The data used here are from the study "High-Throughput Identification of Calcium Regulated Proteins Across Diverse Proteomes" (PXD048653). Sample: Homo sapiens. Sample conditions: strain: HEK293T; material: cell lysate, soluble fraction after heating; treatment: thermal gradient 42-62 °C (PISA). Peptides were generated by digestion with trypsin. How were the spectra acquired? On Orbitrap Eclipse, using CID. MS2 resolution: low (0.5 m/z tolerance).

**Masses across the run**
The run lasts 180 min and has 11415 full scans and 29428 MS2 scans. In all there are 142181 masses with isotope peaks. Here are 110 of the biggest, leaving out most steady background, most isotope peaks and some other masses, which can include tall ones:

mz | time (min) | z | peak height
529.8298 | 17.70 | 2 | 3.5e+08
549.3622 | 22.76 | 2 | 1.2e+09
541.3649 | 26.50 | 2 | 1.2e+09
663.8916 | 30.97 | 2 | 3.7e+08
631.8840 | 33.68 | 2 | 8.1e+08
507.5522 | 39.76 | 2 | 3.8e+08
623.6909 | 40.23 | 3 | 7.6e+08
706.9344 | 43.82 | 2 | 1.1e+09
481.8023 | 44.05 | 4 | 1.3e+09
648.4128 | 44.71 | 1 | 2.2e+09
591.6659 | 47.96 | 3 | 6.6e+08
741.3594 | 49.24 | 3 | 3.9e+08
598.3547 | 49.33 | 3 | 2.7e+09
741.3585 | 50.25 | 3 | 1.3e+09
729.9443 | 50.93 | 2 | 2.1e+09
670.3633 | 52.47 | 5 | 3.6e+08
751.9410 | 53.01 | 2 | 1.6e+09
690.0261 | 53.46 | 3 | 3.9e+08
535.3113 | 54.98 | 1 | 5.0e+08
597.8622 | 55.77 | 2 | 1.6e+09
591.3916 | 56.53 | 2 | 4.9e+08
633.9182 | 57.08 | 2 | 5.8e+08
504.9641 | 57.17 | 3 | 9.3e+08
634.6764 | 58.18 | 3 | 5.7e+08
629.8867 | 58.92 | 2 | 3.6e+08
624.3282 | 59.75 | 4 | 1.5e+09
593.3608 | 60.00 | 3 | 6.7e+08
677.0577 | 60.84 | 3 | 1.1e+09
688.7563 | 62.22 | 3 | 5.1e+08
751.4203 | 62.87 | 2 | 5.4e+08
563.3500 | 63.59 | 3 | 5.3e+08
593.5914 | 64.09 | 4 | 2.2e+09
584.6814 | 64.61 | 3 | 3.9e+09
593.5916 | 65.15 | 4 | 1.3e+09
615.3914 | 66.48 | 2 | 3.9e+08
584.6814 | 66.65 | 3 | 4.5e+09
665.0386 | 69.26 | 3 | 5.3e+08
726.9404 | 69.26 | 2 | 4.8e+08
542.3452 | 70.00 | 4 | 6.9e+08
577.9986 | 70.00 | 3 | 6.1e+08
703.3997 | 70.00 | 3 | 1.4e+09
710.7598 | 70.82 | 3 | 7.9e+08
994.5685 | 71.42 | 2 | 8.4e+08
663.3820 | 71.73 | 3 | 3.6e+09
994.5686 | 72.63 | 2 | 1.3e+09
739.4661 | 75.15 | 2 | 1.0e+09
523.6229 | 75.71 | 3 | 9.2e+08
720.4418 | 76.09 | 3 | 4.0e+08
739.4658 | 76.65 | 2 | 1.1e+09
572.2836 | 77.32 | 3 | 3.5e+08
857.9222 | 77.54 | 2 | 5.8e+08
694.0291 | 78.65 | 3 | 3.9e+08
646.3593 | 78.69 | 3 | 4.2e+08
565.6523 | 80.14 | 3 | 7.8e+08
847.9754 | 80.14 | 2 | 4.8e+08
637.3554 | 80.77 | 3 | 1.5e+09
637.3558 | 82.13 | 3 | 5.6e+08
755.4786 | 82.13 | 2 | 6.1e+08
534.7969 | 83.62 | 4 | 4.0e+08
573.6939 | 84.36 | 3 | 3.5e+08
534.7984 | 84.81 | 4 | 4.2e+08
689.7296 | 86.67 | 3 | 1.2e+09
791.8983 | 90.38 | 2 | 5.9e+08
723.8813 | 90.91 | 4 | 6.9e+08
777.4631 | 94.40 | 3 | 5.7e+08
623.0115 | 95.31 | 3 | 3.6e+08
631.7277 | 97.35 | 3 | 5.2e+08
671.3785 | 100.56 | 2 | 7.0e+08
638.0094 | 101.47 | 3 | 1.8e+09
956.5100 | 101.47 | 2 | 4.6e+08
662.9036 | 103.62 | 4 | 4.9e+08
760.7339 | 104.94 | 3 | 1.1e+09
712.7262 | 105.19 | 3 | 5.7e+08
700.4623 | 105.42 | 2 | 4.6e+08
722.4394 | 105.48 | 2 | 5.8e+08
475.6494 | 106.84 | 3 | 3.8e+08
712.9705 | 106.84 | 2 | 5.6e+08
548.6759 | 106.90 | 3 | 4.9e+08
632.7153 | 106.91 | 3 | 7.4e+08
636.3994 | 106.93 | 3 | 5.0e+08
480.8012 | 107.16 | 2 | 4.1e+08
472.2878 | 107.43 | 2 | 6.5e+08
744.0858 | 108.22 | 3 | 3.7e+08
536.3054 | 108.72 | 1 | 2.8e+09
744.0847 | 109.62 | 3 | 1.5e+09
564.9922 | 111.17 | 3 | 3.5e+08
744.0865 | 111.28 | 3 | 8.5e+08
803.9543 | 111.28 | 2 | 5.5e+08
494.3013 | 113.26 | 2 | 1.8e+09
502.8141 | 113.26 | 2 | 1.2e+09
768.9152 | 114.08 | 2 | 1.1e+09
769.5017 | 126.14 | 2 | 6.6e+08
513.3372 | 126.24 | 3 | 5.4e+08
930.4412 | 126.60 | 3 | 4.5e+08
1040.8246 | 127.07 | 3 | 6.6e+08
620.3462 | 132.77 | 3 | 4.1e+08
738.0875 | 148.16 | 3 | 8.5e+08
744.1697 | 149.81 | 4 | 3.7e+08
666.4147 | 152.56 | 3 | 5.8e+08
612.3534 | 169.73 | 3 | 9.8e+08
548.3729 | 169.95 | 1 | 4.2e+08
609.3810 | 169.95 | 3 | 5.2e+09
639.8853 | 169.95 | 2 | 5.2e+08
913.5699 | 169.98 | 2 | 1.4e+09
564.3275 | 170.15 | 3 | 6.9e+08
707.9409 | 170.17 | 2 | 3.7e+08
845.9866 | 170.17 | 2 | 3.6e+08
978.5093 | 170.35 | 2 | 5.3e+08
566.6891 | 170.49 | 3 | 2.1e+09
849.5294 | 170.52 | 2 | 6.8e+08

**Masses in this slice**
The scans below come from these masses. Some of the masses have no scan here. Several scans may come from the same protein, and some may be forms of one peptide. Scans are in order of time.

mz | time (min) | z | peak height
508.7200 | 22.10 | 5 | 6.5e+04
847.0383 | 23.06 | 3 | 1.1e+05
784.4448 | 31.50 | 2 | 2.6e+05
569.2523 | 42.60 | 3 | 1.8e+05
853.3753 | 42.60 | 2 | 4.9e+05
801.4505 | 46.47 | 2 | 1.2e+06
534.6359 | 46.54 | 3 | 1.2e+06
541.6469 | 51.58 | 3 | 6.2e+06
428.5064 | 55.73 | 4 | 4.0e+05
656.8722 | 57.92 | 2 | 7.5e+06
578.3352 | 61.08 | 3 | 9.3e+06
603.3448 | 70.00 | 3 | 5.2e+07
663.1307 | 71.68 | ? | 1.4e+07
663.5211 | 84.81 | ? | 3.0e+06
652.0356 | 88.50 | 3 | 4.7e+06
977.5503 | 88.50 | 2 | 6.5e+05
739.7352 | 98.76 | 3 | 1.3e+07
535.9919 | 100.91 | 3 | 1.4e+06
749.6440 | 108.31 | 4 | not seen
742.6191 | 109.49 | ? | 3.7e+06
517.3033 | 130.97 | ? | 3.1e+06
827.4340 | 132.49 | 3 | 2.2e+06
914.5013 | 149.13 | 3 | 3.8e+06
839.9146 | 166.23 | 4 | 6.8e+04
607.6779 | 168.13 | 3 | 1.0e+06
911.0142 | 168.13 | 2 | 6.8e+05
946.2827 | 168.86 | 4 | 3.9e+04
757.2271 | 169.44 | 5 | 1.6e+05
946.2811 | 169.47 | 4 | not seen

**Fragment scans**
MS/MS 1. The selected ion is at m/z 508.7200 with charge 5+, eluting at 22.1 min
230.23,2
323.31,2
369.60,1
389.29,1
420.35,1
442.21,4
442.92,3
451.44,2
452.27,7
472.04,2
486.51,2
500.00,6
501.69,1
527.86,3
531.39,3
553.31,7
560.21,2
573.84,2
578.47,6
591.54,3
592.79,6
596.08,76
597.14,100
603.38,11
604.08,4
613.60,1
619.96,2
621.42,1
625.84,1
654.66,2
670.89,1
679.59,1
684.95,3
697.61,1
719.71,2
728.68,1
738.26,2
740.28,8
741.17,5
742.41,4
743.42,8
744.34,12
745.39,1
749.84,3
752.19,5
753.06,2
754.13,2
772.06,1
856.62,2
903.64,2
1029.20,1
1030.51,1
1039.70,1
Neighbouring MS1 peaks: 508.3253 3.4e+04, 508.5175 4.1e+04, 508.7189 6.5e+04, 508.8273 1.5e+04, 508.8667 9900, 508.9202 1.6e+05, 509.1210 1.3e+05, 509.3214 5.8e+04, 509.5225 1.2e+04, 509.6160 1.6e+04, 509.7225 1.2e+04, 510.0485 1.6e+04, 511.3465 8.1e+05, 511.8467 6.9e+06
Explained peaks: no ion series assigned
Peptide: no confident match

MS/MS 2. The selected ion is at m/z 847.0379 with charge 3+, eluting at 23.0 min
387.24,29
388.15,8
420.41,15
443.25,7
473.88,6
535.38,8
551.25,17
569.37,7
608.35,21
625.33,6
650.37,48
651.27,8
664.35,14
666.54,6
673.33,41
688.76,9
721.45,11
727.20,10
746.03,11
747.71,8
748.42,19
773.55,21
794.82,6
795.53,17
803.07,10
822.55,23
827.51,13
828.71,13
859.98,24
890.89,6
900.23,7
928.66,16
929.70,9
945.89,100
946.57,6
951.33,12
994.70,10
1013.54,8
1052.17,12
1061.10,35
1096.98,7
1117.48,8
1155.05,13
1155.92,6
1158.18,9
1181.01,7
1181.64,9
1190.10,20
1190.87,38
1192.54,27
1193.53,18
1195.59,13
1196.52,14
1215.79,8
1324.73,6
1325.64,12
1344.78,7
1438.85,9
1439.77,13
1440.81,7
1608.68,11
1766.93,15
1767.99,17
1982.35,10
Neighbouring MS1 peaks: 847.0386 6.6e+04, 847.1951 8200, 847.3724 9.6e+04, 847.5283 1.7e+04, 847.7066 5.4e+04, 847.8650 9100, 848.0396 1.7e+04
Explained peaks: y6 (773.55) | y10^2 (551.25) | y11 +N (1215.79) | y11^2 (608.35) | y12 +E (1344.78) | y14^2 +ED (794.82) | y17^2 +GDE (945.89) | b1 +[TMTpro]-D (420.41) | b2 +D (535.38) | b3 +D (650.37) | b5 +GD (822.55) | b6 +E (951.33) | b8 +ED (1195.59) | b9 +E (1324.73) | b10 +N (1438.85) | b11^2 +G (748.42) | b14 +VGD (1766.93) | y8-17 (928.66) | y13-18^2 (721.45) | b3+i (651.27) | y8-17+i (929.70) | b14+i (1767.99)
Peptide: [TMTpro]-DDDGDEEDENGVGDAELRER
ID confidence: 99%

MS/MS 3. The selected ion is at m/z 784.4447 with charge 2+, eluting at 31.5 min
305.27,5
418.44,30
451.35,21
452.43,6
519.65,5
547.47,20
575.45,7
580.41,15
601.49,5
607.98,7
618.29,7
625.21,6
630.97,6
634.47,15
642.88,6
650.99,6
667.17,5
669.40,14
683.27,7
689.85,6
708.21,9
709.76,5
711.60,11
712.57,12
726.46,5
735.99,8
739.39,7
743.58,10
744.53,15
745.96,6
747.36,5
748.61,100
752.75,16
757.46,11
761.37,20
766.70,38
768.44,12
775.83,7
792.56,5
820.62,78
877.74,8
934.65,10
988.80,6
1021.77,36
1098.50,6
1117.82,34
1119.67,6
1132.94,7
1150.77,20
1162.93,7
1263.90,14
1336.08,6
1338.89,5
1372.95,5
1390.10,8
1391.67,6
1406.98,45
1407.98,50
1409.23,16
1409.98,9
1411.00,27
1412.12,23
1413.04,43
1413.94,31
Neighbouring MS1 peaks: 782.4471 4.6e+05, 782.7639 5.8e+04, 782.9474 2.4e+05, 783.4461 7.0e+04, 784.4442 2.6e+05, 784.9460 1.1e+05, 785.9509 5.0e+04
Explained peaks: y1 +K[TMTpro] (451.35) | y2 +E (580.41) | y4 +PA (748.61) | y5 +E (877.74) | y6 +G (934.65) | y7 +S (1021.77) | y8 +E (1150.77) | b1 +[TMTpro]-L (418.44) | b2 +E (547.47) | b3 +S (634.47) | b5 +GE (820.62) | b7 +PA (988.80) | b8 +E (1117.82) | a5 (792.56) | y1+i (452.43)
Peptide: [TMTpro]-LESGEPAEK[TMTpro]
ID confidence: 99%

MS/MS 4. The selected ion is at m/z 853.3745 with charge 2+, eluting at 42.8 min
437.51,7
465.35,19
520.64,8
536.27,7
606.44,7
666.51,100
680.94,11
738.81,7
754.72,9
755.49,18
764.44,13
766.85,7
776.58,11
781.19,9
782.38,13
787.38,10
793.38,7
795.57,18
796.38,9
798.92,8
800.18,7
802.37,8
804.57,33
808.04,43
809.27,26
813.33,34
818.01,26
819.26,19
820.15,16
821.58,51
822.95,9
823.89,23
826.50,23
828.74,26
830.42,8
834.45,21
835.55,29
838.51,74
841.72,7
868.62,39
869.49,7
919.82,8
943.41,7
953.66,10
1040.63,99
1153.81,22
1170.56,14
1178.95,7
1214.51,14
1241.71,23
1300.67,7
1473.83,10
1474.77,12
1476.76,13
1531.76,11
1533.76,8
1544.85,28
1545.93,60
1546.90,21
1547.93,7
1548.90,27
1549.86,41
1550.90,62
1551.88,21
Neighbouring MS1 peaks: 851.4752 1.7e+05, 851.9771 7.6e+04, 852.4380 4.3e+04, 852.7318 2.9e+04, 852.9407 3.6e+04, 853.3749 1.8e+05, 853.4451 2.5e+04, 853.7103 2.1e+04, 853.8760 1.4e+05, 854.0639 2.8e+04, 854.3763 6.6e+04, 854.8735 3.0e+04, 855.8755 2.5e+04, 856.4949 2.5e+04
Explained peaks: y5 (666.51) | y7 +GD (838.51) | y8 +D (953.66) | y10 +GC[Carbamidomethyl] (1170.56) | y11 +A (1241.71) | b1 +[TMTpro]-C[Carbamidomethyl] (465.35) | b5 (868.62) | b7 +GD (1040.63) | b8 +L (1153.81) | b9 +F (1300.67) | b11 +C[Carbamidomethyl]A (1531.76) | y7-17 (821.58) | a1 (437.51) | b5+i (869.49)
Peptide: [TMTpro]-C[Carbamidomethyl]AGC[Carbamidomethyl]DGDLFC[Carbamidomethyl]AR
ID confidence: 99%

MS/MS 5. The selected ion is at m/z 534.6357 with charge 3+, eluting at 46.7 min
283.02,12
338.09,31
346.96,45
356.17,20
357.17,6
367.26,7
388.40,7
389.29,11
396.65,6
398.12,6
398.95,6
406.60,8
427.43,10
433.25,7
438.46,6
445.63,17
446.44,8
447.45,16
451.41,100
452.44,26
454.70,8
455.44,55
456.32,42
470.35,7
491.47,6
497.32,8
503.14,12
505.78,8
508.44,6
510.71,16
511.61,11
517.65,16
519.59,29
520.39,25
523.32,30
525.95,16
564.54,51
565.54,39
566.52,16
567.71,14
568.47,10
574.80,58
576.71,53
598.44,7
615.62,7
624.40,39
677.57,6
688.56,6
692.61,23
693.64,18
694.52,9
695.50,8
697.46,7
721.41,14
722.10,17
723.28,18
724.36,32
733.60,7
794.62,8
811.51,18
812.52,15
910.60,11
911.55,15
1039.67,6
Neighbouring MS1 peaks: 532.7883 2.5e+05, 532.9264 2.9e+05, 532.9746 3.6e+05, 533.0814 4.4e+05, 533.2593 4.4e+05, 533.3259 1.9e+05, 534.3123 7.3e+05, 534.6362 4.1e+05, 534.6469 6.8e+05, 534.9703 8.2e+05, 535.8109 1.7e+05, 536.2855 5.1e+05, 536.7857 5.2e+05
Explained peaks: y1 +K[TMTpro] (451.41) | y2 +L (564.54) | y2^2 (283.02) | y3 +Q (692.61) | y3^2 (346.96) | y7^2 (517.65) | y8^2 +N (574.80) | b3 +[Acetyl]-ANQ (356.17) | b4 +V (455.44) | b8 (811.51) | b8^2 (406.60) | b9 +V (910.60) | b11^2 +QL (576.71) | b3+i (357.17) | y1+i (452.44)
Peptide: [Acetyl]-ANQVNGNAVQLK[TMTpro]
ID confidence: 98%

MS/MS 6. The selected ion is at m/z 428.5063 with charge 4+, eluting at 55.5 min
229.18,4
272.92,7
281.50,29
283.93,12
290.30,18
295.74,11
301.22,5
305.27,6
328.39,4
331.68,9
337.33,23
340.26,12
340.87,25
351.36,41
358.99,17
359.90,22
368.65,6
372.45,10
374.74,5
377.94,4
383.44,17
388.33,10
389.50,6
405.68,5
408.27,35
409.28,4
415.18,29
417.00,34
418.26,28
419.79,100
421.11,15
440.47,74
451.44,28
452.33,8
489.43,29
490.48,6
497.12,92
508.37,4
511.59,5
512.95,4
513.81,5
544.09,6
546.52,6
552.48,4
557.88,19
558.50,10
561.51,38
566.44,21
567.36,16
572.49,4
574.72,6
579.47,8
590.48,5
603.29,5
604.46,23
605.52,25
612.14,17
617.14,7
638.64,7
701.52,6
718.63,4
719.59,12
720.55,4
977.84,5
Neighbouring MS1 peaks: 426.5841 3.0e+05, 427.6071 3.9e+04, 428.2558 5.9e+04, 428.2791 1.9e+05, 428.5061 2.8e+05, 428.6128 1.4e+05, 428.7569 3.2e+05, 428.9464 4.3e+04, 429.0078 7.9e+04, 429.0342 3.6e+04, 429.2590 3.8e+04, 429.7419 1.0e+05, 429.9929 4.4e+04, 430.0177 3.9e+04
Explained peaks: y1 +K[TMTpro] (451.44) | y2 +Q (579.47) | y2^2 (290.30) | y3^2 +H (358.99) | y4^2 +Y (440.47) | y5^2 +L (497.12) | y5^3 (331.68) | y6^2 +E (561.51) | y7^2 +T (612.14) | b1 +[TMTpro]-L (418.26) | b2 +A (489.43) | b3 +T (590.48) | b4 +E (719.59) | b5^2 +L (417.00) | b3-18 (572.49) | b4-18 (701.52) | b4-18^2 (351.36) | b7-18^2 (557.88) | y1+i (452.33) | b2+i (490.48) | b4+i (720.55)
Peptide: [TMTpro]-LATELYHQK[TMTpro]
ID confidence: 99%

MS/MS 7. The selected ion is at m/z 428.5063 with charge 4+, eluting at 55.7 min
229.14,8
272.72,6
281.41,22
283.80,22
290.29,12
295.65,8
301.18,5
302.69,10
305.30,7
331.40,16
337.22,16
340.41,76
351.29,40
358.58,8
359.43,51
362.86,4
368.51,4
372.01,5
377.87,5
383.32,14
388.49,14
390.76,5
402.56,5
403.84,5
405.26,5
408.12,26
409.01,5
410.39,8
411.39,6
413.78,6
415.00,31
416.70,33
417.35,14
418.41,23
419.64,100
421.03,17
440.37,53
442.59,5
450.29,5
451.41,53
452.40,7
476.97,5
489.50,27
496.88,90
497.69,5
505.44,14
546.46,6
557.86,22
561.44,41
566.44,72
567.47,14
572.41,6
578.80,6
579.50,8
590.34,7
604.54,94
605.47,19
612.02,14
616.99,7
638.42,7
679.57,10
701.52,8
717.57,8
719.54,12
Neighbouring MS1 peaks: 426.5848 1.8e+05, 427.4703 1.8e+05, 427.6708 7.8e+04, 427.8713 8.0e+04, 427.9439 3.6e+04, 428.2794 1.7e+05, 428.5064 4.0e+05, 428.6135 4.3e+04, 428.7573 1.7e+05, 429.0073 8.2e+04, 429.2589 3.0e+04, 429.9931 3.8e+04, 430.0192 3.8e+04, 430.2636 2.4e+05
Same precursor as scan 6 and at about the same time. Shared peaks include scan 6's b4, b5^2, y1, y2, y2^2, y4^2, y5^2 and y7^2.
Explained peaks: y1 +K[TMTpro] (451.41) | y2 +Q (579.50) | y2^2 (290.29) | y4^2 +YH (440.37) | y5^2 +L (496.88) | y7^2 +TE (612.02) | b1 +[TMTpro]-L (418.41) | b2 +A (489.50) | b3 +T (590.34) | b4 +E (719.54) | b5^2 +L (416.70) | b4-18^2 (351.29) | b7-18^2 (557.86) | y6^2 or y2-18 (561.44) | y1+i (452.40)
Peptide: [TMTpro]-LATELYHQK[TMTpro]
ID confidence: 99%

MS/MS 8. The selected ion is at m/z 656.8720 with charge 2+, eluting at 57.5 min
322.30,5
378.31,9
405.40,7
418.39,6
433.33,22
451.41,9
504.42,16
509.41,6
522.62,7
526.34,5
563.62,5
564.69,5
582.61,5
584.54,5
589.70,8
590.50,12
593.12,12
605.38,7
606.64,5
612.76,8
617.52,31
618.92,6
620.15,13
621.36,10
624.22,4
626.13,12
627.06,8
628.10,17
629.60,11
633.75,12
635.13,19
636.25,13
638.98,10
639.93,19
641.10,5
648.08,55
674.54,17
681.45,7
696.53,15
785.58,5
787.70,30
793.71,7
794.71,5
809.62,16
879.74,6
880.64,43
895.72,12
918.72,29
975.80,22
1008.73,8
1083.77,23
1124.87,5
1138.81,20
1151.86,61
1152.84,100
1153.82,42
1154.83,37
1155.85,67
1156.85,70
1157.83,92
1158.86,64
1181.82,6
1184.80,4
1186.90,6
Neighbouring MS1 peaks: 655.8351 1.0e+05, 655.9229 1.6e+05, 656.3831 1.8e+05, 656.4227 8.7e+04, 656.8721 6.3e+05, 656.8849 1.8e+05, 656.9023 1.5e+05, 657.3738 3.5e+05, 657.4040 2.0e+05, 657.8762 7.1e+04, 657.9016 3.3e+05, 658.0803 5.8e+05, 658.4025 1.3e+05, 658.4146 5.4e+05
Explained peaks: y4 (526.34) | y6 +GL (696.53) | y7 +I (809.62) | y8 +A (880.64) | b1 +[TMTpro]-Q (433.33) | b2 +A (504.42) | b3 +I (617.52) | b4 +G (674.54) | b5 +L (787.70) | b6 +M (918.72) | b7 +G (975.80) | b8 +Y (1138.81) | y3-17 (378.31) | y4-17 (509.41) | a3 (589.70) | parent-18^2 (648.08)
Peptide: [TMTpro]-QAIGLMGYR
ID confidence: 99%

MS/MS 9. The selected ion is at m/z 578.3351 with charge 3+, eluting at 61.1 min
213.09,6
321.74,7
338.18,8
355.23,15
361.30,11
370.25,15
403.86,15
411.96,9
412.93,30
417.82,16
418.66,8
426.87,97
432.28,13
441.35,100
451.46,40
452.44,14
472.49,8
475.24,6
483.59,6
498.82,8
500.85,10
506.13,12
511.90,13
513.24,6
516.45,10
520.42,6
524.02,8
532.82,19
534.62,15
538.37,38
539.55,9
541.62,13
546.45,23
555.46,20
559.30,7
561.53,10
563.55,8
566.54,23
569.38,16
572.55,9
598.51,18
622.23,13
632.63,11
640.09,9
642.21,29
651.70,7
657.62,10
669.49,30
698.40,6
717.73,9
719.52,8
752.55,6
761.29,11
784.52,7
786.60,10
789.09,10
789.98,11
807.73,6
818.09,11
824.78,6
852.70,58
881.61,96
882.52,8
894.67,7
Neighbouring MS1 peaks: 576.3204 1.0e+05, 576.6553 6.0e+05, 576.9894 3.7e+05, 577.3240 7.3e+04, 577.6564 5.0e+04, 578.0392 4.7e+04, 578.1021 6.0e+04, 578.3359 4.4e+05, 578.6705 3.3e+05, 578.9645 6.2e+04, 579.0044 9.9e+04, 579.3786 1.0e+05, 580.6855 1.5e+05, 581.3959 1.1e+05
Explained peaks: y1 +K[TMTpro] (451.46) | y2 +S (538.37) | y3 +M (669.49) | y4 +D (784.52) | y5 +P (881.61) | y5^2 (441.35) | y7^2 +PI (546.45) | b2 +[TMTpro]-IH (555.46) | b3^2 +S (321.74) | b5 +PI (852.70) | b5^2 (426.87) | b6^2 +P (475.24) | b7^2 +D (532.82) | b8^2 +M (598.51) | b9^2 +S (642.21) | y2-18 (520.42) | b7-18^2 (524.02) | parent-18^3 (572.55) | y1+i (452.44) | y2+i (539.55) | y5+i (882.52)
Peptide: [TMTpro]-IHSPIPDMSK[TMTpro]
ID confidence: 99%

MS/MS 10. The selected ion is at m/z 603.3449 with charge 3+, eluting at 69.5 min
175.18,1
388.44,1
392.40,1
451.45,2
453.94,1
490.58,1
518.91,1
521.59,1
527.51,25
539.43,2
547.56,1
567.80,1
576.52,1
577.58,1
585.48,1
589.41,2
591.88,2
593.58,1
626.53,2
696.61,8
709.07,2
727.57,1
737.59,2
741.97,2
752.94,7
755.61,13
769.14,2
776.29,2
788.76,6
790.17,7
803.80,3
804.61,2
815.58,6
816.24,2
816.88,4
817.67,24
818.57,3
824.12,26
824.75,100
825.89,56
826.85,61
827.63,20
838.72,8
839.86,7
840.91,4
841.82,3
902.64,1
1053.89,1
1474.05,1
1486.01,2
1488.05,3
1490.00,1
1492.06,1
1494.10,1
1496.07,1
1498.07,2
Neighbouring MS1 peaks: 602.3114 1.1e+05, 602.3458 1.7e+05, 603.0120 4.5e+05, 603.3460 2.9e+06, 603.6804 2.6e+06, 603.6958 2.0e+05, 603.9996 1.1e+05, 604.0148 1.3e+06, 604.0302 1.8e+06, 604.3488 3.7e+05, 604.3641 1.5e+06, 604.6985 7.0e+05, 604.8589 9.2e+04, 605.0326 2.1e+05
Explained peaks: y6^2 (527.51) | y9^2 +FSE (709.07) | b4 (755.61) | b7^2 +FGK[TMTpro] (696.61) | b8^2 +L (752.94) | b9^2 +E (817.67)
Peptide: [TMTpro]-SFSEFGK[TMTpro]LER
ID confidence: 99%

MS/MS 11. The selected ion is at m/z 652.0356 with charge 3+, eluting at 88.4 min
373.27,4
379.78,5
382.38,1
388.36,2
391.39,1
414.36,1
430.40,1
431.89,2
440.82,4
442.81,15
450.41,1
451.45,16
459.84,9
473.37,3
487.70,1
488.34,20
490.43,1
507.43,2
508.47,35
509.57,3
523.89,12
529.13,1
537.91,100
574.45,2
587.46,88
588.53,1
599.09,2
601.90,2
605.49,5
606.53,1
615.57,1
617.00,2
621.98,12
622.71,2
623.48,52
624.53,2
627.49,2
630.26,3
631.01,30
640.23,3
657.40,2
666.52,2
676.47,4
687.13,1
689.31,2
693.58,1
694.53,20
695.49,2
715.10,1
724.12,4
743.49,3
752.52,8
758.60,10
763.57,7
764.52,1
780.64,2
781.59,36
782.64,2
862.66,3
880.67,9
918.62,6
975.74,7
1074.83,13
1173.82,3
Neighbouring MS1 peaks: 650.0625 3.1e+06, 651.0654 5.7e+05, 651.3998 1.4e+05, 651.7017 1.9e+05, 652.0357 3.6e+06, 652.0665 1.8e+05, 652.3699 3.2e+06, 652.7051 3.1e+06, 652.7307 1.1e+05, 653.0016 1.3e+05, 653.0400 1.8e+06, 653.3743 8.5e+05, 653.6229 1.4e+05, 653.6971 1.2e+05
Explained peaks: y1 +K[TMTpro] (451.45) | y2 +G (508.47) | y3 +D (623.48) | y4 +A (694.53) | y5 +S (781.59) | y6 +V (880.67) | y6^2 (440.82) | b2 +[TMTpro]-PA (473.37) | b5 +TAL (758.60) | b6 +C[Carbamidomethyl] (918.62) | b6^2 (459.84) | b7 +G (975.74) | b7^2 (488.34) | b8 +V (1074.83) | b8^2 (537.91) | b9 +V (1173.82) | b9^2 (587.46) | b10^2 +S (631.01) | b11^2 +A (666.52) | b12^2 +D (724.12) | b13^2 +G (752.52) | y3-18 (605.49) | y4-18 (676.47) | y5-18 (763.57) | y6-18 (862.66) | b10-18^2 (621.98) | b13-18^2 (743.49) | y2+i (509.57) | y3-18+i (606.53) | y3+i (624.53) | y4+i (695.49) | y5-18+i (764.52) | y5+i (782.64)
Peptide: [TMTpro]-PATALC[Carbamidomethyl]GVVSADGK[TMTpro]
ID confidence: 99%

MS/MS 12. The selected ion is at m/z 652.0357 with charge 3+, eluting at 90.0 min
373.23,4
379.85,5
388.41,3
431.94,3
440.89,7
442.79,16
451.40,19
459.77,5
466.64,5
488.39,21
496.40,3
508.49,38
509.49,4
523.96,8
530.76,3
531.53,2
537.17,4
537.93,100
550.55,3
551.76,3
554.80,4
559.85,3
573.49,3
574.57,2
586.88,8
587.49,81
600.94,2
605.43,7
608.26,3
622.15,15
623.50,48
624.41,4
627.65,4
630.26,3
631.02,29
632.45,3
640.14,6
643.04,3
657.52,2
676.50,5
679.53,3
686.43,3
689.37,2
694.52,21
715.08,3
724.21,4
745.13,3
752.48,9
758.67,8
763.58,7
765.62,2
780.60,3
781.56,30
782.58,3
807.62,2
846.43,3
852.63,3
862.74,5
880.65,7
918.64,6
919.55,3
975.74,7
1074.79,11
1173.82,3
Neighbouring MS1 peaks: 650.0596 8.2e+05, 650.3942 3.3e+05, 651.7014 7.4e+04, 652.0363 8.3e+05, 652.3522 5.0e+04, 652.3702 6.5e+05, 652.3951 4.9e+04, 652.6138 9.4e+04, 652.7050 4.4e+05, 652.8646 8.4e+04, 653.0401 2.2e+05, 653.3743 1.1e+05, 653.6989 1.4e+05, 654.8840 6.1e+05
Same precursor as scan 11, but 2 min later. Shared peaks include scan 11's b10^2, b13^2, y1, y2, y3, y4, y5 and y6.
Explained peaks: y1 +K[TMTpro] (451.40) | y2 +G (508.49) | y3 +D (623.50) | y4 +A (694.52) | y5 +S (781.56) | y6 +V (880.65) | b5 (758.67) | b6 +C[Carbamidomethyl] (918.64) | b7 +G (975.74) | b7^2 (488.39) | b8 +V (1074.79) | b8^2 (537.93) | b9 +V (1173.82) | b9^2 (587.49) | b10^2 +S (631.02) | b13^2 +ADG (752.48) | y4-18 (676.50) | y5-18 (763.58) | b10-18^2 (622.15) | y2+i (509.49) | y3+i (624.41) | y5+i (782.58) | b6+i (919.55)
Peptide: [TMTpro]-PATALC[Carbamidomethyl]GVVSADGK[TMTpro]
ID confidence: 99%

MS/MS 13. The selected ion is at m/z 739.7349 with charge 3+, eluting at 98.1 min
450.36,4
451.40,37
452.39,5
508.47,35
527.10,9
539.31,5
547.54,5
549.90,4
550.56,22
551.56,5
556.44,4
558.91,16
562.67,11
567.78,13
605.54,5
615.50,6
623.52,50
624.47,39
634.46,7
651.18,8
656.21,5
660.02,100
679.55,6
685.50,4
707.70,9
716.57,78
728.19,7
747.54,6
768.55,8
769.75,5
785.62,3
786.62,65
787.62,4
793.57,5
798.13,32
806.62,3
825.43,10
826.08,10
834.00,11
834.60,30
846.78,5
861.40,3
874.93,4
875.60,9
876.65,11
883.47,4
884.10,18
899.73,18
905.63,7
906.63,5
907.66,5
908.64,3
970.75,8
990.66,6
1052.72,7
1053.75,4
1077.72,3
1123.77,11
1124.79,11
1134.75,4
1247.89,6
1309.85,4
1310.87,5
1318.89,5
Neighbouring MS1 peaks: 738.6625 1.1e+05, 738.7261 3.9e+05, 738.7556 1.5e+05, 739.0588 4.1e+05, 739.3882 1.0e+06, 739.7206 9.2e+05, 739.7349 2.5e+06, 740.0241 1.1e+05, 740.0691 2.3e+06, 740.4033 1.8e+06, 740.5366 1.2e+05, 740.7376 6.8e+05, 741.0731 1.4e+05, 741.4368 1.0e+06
Explained peaks: y1 +K[TMTpro] (451.40) | y2 +G (508.47) | y3 +D (623.52) | y4 +Y (786.62) | y5 +L (899.73) | y6 +A (970.75) | b3 +[TMTpro]-EAE (634.46) | b4 +L (747.54) | b5 +E (876.65) | b6 +N (990.66) | b7 +S (1077.72) | b8 +G (1134.75) | b8^2 (567.78) | b9 +L (1247.89) | b10 +A (1318.89) | b10^2 (660.02) | b11^2 +L (716.57) | b12^2 +Y (798.13) | y4-18 (768.55) | y8-17 (1123.77) | b8-18^2 (558.91) | b9-18^2 (615.50) | b10-18^2 (651.18) | b11-18^2 (707.70) | y1+i (452.39) | y4+i (787.62)
Peptide: [TMTpro]-EAELENSGLALYDGK[TMTpro]
ID confidence: 99%

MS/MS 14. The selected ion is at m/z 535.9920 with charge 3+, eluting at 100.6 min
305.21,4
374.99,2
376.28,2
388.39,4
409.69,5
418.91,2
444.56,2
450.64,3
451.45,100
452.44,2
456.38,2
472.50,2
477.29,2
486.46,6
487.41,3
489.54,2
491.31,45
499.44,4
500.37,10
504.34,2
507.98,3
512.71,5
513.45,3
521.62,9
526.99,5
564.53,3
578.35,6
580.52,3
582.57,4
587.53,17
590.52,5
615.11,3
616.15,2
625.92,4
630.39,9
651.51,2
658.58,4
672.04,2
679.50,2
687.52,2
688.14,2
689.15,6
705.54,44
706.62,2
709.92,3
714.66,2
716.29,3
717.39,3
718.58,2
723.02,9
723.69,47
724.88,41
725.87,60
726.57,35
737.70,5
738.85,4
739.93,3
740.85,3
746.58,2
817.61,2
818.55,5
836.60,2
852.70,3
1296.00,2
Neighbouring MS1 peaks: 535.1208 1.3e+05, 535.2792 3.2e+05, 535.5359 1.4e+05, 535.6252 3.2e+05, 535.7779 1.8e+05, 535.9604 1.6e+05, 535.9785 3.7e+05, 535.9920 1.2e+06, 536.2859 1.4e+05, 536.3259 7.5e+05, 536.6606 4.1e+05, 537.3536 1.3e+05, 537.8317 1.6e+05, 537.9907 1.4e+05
Explained peaks: y1 +K[TMTpro] (451.45) | b1 +[TMTpro]-A (376.28) | b2 +L (489.54) | b4 +TD (705.54) | b5 +F (852.70) | b7^2 +FR (578.35) | b6-18^2 (491.31) | y1+i (452.44) | b4+i (706.62)
Peptide: [TMTpro]-ALTDFFRK[TMTpro]
ID confidence: 95%

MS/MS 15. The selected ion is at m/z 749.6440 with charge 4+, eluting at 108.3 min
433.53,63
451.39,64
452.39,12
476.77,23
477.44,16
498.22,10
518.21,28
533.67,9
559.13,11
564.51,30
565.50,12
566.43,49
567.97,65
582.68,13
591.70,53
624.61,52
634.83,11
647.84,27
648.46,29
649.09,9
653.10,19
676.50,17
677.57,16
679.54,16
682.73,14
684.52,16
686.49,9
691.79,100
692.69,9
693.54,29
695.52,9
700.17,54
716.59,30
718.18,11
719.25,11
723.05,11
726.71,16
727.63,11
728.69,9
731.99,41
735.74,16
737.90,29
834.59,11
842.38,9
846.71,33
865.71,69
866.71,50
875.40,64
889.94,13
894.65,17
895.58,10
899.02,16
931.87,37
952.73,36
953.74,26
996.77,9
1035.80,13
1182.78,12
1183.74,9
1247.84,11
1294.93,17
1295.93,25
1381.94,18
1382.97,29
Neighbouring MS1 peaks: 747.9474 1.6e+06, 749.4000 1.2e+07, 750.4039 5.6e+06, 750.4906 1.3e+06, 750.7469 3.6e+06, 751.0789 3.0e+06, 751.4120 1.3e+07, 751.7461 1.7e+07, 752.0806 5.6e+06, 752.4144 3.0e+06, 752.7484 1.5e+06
Explained peaks: y1 +K[TMTpro] (451.39) | y2 +D (566.43) | y3 +L (679.54) | y14^2 (846.71) | y15^2 +G (875.40) | y16^2 +I (931.87) | b8^2 (567.97) | b9 +I (1247.84) | b16^2 (952.73) | y1+i (452.39)
Peptide: [TMTpro]-MLGEDGQVIGPSQESAGEVGALDK[TMTpro]
ID confidence: 90%

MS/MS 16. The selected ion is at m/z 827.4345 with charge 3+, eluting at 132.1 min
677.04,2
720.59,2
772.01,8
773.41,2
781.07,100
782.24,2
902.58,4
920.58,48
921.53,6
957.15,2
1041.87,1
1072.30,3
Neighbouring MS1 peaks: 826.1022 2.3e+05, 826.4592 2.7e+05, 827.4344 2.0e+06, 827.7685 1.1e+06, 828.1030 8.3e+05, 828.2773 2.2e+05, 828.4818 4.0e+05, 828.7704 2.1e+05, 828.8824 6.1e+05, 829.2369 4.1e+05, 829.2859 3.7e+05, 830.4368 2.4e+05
Explained peaks: y8 (920.58) | b12^2 (781.07) | b12-18^2 (772.01) | y8+i (921.53)
Peptide: [TMTpro]-LAGQEGLVEM[Oxidation]VLLM[Oxidation]EPGAMR
ID confidence: 30%
Could also be: [TMTpro]-LAGQEGLVEM[Oxidation]VLLMEPGAM[Oxidation]R 25%
The site of the modification is ambiguous.

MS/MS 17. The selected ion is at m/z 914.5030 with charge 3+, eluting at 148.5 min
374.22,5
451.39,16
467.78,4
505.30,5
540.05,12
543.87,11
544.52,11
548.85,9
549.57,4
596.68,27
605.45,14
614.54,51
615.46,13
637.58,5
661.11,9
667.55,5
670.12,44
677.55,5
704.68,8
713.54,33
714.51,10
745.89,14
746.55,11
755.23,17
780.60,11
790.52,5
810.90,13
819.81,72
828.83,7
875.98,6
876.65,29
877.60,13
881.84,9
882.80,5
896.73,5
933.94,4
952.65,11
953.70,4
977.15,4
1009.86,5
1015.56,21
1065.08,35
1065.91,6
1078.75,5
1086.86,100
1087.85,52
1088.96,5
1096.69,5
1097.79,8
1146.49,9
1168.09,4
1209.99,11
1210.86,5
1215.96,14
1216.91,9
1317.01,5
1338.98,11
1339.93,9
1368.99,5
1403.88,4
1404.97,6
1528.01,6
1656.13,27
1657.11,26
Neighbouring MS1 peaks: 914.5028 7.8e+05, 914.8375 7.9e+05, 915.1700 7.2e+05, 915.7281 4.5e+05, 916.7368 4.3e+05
Explained peaks: y1 +K[TMTpro] (451.39) | y2 +Y (614.54) | y4 +YV (876.65) | y6 +PI (1086.86) | y6^2 (543.87) | y7 +E (1215.96) | y8 +T (1317.01) | y9 +S (1403.88) | b3 +[TMTpro]-TFN (667.55) | b4 +L (780.60) | b5 +T (881.84) | b6 +A (952.65) | b7 +G (1009.86) | b8 +S (1096.69) | b9 +L (1209.99) | b9^2 (605.45) | b10 +E (1338.98) | b10^2 (670.12) | b13 +STE (1656.13) | b13^2 (828.83) | b15^2 +PI (933.94) | b18^2 +YVY (1146.49) | b8-18 (1078.75) | b10-18^2 (661.11) | b11-18^2 (704.68) | b12-18^2 (755.23) | b13-18^2 (819.81) | b9-18^2 or y2-18 (596.68) | y3 or b11^2 (713.54) | y2+i (615.46) | y4+i (877.60) | b5+i (882.80) | b6+i (953.70) | y6+i (1087.85) | b9+i (1210.86) | y7+i (1216.91) | b10+i (1339.93) | b13+i (1657.11)
Peptide: [TMTpro]-TFNLTAGSLESTEPIYVYK[TMTpro]
ID confidence: 99%

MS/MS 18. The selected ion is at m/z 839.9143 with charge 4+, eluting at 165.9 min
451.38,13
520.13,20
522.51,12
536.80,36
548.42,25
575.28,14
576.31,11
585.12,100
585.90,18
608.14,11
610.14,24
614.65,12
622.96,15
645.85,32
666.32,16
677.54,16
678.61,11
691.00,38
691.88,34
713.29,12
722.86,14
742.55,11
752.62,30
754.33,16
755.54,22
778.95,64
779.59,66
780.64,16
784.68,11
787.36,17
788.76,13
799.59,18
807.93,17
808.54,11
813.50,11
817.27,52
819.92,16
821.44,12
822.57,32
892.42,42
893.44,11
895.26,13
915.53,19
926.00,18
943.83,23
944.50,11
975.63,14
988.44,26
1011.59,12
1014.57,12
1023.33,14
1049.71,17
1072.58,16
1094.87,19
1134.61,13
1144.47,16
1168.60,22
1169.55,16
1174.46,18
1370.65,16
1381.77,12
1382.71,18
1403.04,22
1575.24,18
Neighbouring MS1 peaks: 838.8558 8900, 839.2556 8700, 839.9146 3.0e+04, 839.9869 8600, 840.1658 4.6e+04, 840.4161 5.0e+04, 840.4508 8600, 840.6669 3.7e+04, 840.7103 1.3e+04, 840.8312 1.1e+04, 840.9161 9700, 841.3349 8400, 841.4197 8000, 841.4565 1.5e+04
Explained peaks: y10 (1168.60) | y10^2 (585.12) | y12^2 +PD (691.00) | y13^2 +E (755.54) | y14^2 +E (819.92) | b6 (943.83) | b10 (1403.04) | b11^2 +T (752.62) | y10+i (1169.55)
Peptide: [TMTpro]-NLQGLLQM[Oxidation]AITAGSEEPDPPPEPMSEER
ID confidence: 90%

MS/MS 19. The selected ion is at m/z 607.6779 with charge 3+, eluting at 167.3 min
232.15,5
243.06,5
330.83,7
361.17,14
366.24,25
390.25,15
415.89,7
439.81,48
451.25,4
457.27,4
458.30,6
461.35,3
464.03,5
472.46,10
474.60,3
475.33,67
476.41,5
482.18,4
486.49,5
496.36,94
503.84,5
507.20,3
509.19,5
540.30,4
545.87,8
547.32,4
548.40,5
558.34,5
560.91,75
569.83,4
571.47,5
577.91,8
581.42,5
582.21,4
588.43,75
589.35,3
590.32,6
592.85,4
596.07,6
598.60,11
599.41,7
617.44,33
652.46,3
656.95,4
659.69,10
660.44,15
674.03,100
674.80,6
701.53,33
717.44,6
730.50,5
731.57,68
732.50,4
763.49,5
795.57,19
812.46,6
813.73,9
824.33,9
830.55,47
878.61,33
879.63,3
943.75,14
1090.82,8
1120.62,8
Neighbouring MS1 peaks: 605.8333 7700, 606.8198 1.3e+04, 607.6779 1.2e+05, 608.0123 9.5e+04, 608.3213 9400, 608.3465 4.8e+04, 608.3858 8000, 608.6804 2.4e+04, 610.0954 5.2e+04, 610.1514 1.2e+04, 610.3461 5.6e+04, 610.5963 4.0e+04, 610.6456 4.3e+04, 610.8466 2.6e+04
Explained peaks: y2 +GR (232.15) | y3 +E (361.17) | y4 +N (475.33) | y5 +I (588.43) | y6 +L (701.53) | y7 +E (830.55) | y7^2 (415.89) | y8 +I (943.75) | y9 +F (1090.82) | y9^2 (545.87) | y10^2 +A (581.42) | b3 +[TMTpro]-NAG (547.32) | b4 +L (660.44) | b5 +A (731.57) | b5^2 (366.24) | b6 +F (878.61) | b6^2 (439.81) | b7^2 +I (496.36) | b8 +E (1120.62) | b8^2 (560.91) | b9^2 +L (617.44) | b10^2 +I (674.03) | b12^2 +NE (795.57) | b13^2 +G (824.33) | y4-18 (457.27) | y4-17 (458.30) | y8^2 or b2-18 (472.46) | y4+i (476.41) | y5+i (589.35) | b5+i (732.50) | b6+i (879.63)
Peptide: [TMTpro]-NAGLAFIELINEGR
ID confidence: 99%

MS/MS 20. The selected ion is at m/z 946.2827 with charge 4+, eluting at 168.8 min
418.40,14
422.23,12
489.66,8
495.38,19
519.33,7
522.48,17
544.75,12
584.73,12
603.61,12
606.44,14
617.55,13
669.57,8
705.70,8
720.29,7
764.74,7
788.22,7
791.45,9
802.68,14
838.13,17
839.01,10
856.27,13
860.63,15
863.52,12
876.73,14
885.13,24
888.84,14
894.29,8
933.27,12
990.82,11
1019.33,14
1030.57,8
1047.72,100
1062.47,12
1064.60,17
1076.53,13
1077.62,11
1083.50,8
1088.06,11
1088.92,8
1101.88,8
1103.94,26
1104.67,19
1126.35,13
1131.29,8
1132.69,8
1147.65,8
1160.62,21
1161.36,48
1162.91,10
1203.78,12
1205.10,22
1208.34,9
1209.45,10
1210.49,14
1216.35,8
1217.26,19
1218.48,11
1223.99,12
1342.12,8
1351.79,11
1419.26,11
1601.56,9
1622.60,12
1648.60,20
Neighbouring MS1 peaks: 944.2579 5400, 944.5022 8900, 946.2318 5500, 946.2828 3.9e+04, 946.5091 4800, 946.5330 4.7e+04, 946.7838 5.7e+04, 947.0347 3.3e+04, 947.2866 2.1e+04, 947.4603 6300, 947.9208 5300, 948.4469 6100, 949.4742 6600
Explained peaks: y4 (791.45) | y5 +K[TMTpro] (1223.99) | y6^2 +N (669.57) | y8^2 +HE (802.68) | y14^2 (1103.94) | y15^2 +L (1160.62) | b1 +[TMTpro]-L (418.40) | b3 +AQ (617.55) | b5 +EN (860.63) | b8 +EVD (1203.78) | b22^3 (1030.57)
Peptide: [TMTpro]-LAQENEVDFILLGGDLFHENK[TMTpro]PSRK[TMTpro]
ID confidence: 99%

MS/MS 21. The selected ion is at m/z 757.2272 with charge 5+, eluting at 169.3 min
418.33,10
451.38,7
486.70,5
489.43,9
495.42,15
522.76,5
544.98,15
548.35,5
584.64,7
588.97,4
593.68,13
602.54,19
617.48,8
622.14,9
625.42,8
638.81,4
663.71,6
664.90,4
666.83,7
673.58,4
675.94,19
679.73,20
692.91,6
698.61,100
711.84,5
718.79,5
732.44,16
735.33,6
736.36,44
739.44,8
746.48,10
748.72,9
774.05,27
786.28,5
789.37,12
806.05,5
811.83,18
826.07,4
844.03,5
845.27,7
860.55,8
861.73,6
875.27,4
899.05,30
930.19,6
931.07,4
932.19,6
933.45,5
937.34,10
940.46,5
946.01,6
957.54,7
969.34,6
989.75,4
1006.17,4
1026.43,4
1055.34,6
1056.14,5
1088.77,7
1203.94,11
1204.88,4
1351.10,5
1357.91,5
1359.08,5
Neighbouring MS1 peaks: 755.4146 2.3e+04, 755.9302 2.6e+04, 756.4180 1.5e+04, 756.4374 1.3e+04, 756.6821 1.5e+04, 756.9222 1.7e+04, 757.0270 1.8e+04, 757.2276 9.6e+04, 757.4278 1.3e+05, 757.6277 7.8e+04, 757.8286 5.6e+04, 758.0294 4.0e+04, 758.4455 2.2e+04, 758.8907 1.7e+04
The same neutral mass as scan 20, at another charge and at about the same time. The peaks in common include scan 20's b1, b3 and b5.
Explained peaks: y1 +K[TMTpro] (451.38) | y12^3 (679.73) | y13^3 +G (698.61) | y14^3 +L (736.36) | y15^3 +L (774.05) | y16^3 +I (811.83) | y18^3 +DF (899.05) | b1 +[TMTpro]-L (418.33) | b2 +A (489.43) | b3 +Q (617.48) | b4 +E (746.48) | b5 +N (860.55) | b6^2 +E (495.42) | b7 +V (1088.77) | b7^2 (544.98) | b8^2 +D (602.54) | b9^2 +F (675.94) | b10^2 +I (732.44) | b5+i (861.73)
Peptide: [TMTpro]-LAQENEVDFILLGGDLFHENK[TMTpro]PSRK[TMTpro]
ID confidence: 99%

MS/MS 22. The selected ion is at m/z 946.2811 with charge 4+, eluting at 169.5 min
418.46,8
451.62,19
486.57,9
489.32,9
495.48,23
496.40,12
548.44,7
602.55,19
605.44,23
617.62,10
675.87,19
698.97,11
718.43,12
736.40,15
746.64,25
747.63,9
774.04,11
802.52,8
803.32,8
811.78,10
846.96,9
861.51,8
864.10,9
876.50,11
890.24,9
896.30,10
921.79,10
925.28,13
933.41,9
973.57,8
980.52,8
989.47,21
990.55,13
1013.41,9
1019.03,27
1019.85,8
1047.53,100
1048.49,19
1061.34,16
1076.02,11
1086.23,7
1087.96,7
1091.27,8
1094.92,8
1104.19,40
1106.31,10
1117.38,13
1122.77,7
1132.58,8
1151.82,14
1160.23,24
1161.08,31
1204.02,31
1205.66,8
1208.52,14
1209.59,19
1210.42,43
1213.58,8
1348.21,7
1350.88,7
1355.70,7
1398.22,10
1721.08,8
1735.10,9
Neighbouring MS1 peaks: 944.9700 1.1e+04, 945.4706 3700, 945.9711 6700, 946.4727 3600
The same neutral mass as scan 21, in a different charge state and at about the same time. Shared peaks include that scan's b1, b3, b4, y1, y14^3, y15^3 and y16^3.
Explained peaks: y1 +K[TMTpro] (451.62) | y8^2 (802.52) | y9^2 +F (876.50) | y12^2 +GDL (1019.03) | y13^2 +G (1047.53) | y14^3 +L (736.40) | y15^2 +L (1160.23) | y15^3 (774.04) | y16^3 +I (811.78) | y18^2 +DF (1348.21) | y24^3 (1122.77) | b1 +[TMTpro]-L (418.46) | b3 +AQ (617.62) | b4 +E (746.64) | b8 (1204.02) | b9 +F (1350.88) | y14-18^2 (1094.92) | b4+i (747.63)
Peptide: [TMTpro]-LAQENEVDFILLGGDLFHENK[TMTpro]PSRK[TMTpro]
ID confidence: 99%

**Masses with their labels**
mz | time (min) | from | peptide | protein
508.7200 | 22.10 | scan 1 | unknown | -
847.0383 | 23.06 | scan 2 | [TMTpro]-DDDGDEEDENGVGDAELRER | ZCCHC8
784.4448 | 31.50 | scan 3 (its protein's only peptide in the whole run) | [TMTpro]-LESGEPAEK[TMTpro] | ARID3B (rests on one peptide)
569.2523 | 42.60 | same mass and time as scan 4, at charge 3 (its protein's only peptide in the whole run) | [TMTpro]-C[Carbamidomethyl]AGC[Carbamidomethyl]DGDLFC[Carbamidomethyl]AR | ZFYVE19 (rests on one peptide)
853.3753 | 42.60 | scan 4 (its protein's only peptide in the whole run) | [TMTpro]-C[Carbamidomethyl]AGC[Carbamidomethyl]DGDLFC[Carbamidomethyl]AR | ZFYVE19 (rests on one peptide)
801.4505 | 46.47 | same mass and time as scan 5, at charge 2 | [Acetyl]-ANQVNGNAVQLK[TMTpro] | HNRNPR
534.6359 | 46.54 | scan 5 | [Acetyl]-ANQVNGNAVQLK[TMTpro] | HNRNPR
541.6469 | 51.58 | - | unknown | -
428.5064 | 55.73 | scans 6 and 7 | [TMTpro]-LATELYHQK[TMTpro] | GFPT1
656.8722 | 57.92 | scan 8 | [TMTpro]-QAIGLMGYR | GCA
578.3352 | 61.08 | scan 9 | [TMTpro]-IHSPIPDMSK[TMTpro] | ZCCHC8
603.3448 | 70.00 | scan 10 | [TMTpro]-SFSEFGK[TMTpro]LER | HNRNPR
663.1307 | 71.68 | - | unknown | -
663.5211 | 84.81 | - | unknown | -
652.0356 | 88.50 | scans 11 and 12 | [TMTpro]-PATALC[Carbamidomethyl]GVVSADGK[TMTpro] | PDS5A
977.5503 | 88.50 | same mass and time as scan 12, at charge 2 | [TMTpro]-PATALC[Carbamidomethyl]GVVSADGK[TMTpro] | PDS5A
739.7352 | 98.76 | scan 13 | [TMTpro]-EAELENSGLALYDGK[TMTpro] | ZCCHC8
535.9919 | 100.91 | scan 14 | [TMTpro]-ALTDFFRK[TMTpro] | GCA
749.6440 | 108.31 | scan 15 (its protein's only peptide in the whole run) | [TMTpro]-MLGEDGQVIGPSQESAGEVGALDK[TMTpro] | CUL7 (rests on one peptide)
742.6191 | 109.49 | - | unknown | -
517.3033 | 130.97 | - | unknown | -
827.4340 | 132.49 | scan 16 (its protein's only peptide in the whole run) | [TMTpro]-LAGQEGLVEM[Oxidation]VLLM[Oxidation]EPGAMR (only a guess) | PARP10, if the peptide is right (rests on one peptide)
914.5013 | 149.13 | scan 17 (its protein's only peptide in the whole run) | [TMTpro]-TFNLTAGSLESTEPIYVYK[TMTpro] | PDXDC1 (rests on one peptide)
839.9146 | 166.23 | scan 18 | [TMTpro]-NLQGLLQM[Oxidation]AITAGSEEPDPPPEPMSEER | HSPBP1
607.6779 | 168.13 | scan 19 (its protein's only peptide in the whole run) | [TMTpro]-NAGLAFIELINEGR | NBEA (rests on one peptide)
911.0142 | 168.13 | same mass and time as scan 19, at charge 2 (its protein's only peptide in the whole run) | [TMTpro]-NAGLAFIELINEGR | NBEA (rests on one peptide)
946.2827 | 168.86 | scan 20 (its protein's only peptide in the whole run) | [TMTpro]-LAQENEVDFILLGGDLFHENK[TMTpro]PSRK[TMTpro] | MRE11 (rests on one peptide)
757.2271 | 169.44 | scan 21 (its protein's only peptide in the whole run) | [TMTpro]-LAQENEVDFILLGGDLFHENK[TMTpro]PSRK[TMTpro] | MRE11 (rests on one peptide)
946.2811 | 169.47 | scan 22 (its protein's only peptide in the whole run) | [TMTpro]-LAQENEVDFILLGGDLFHENK[TMTpro]PSRK[TMTpro] | MRE11 (rests on one peptide)

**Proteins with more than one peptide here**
- Scans 2, 9 and 13: 3 peptides of Zinc finger CCHC domain-containing protein 8 (ZCCHC8, Q6NZY4). These scans cover residues 33-52, 325-339 and 656-665 of its 707 residues.
- Scans 5 and 10: 2 peptides of Heterogeneous nuclear ribonucleoprotein R (HNRNPR, O43390). These scans cover residues 2-13 and 360-369 of its 633 residues.
- Scans 8 and 14: 2 peptides of Grancalcin (GCA, P28676). These scans cover residues 146-154 and 187-194 of its 217 residues.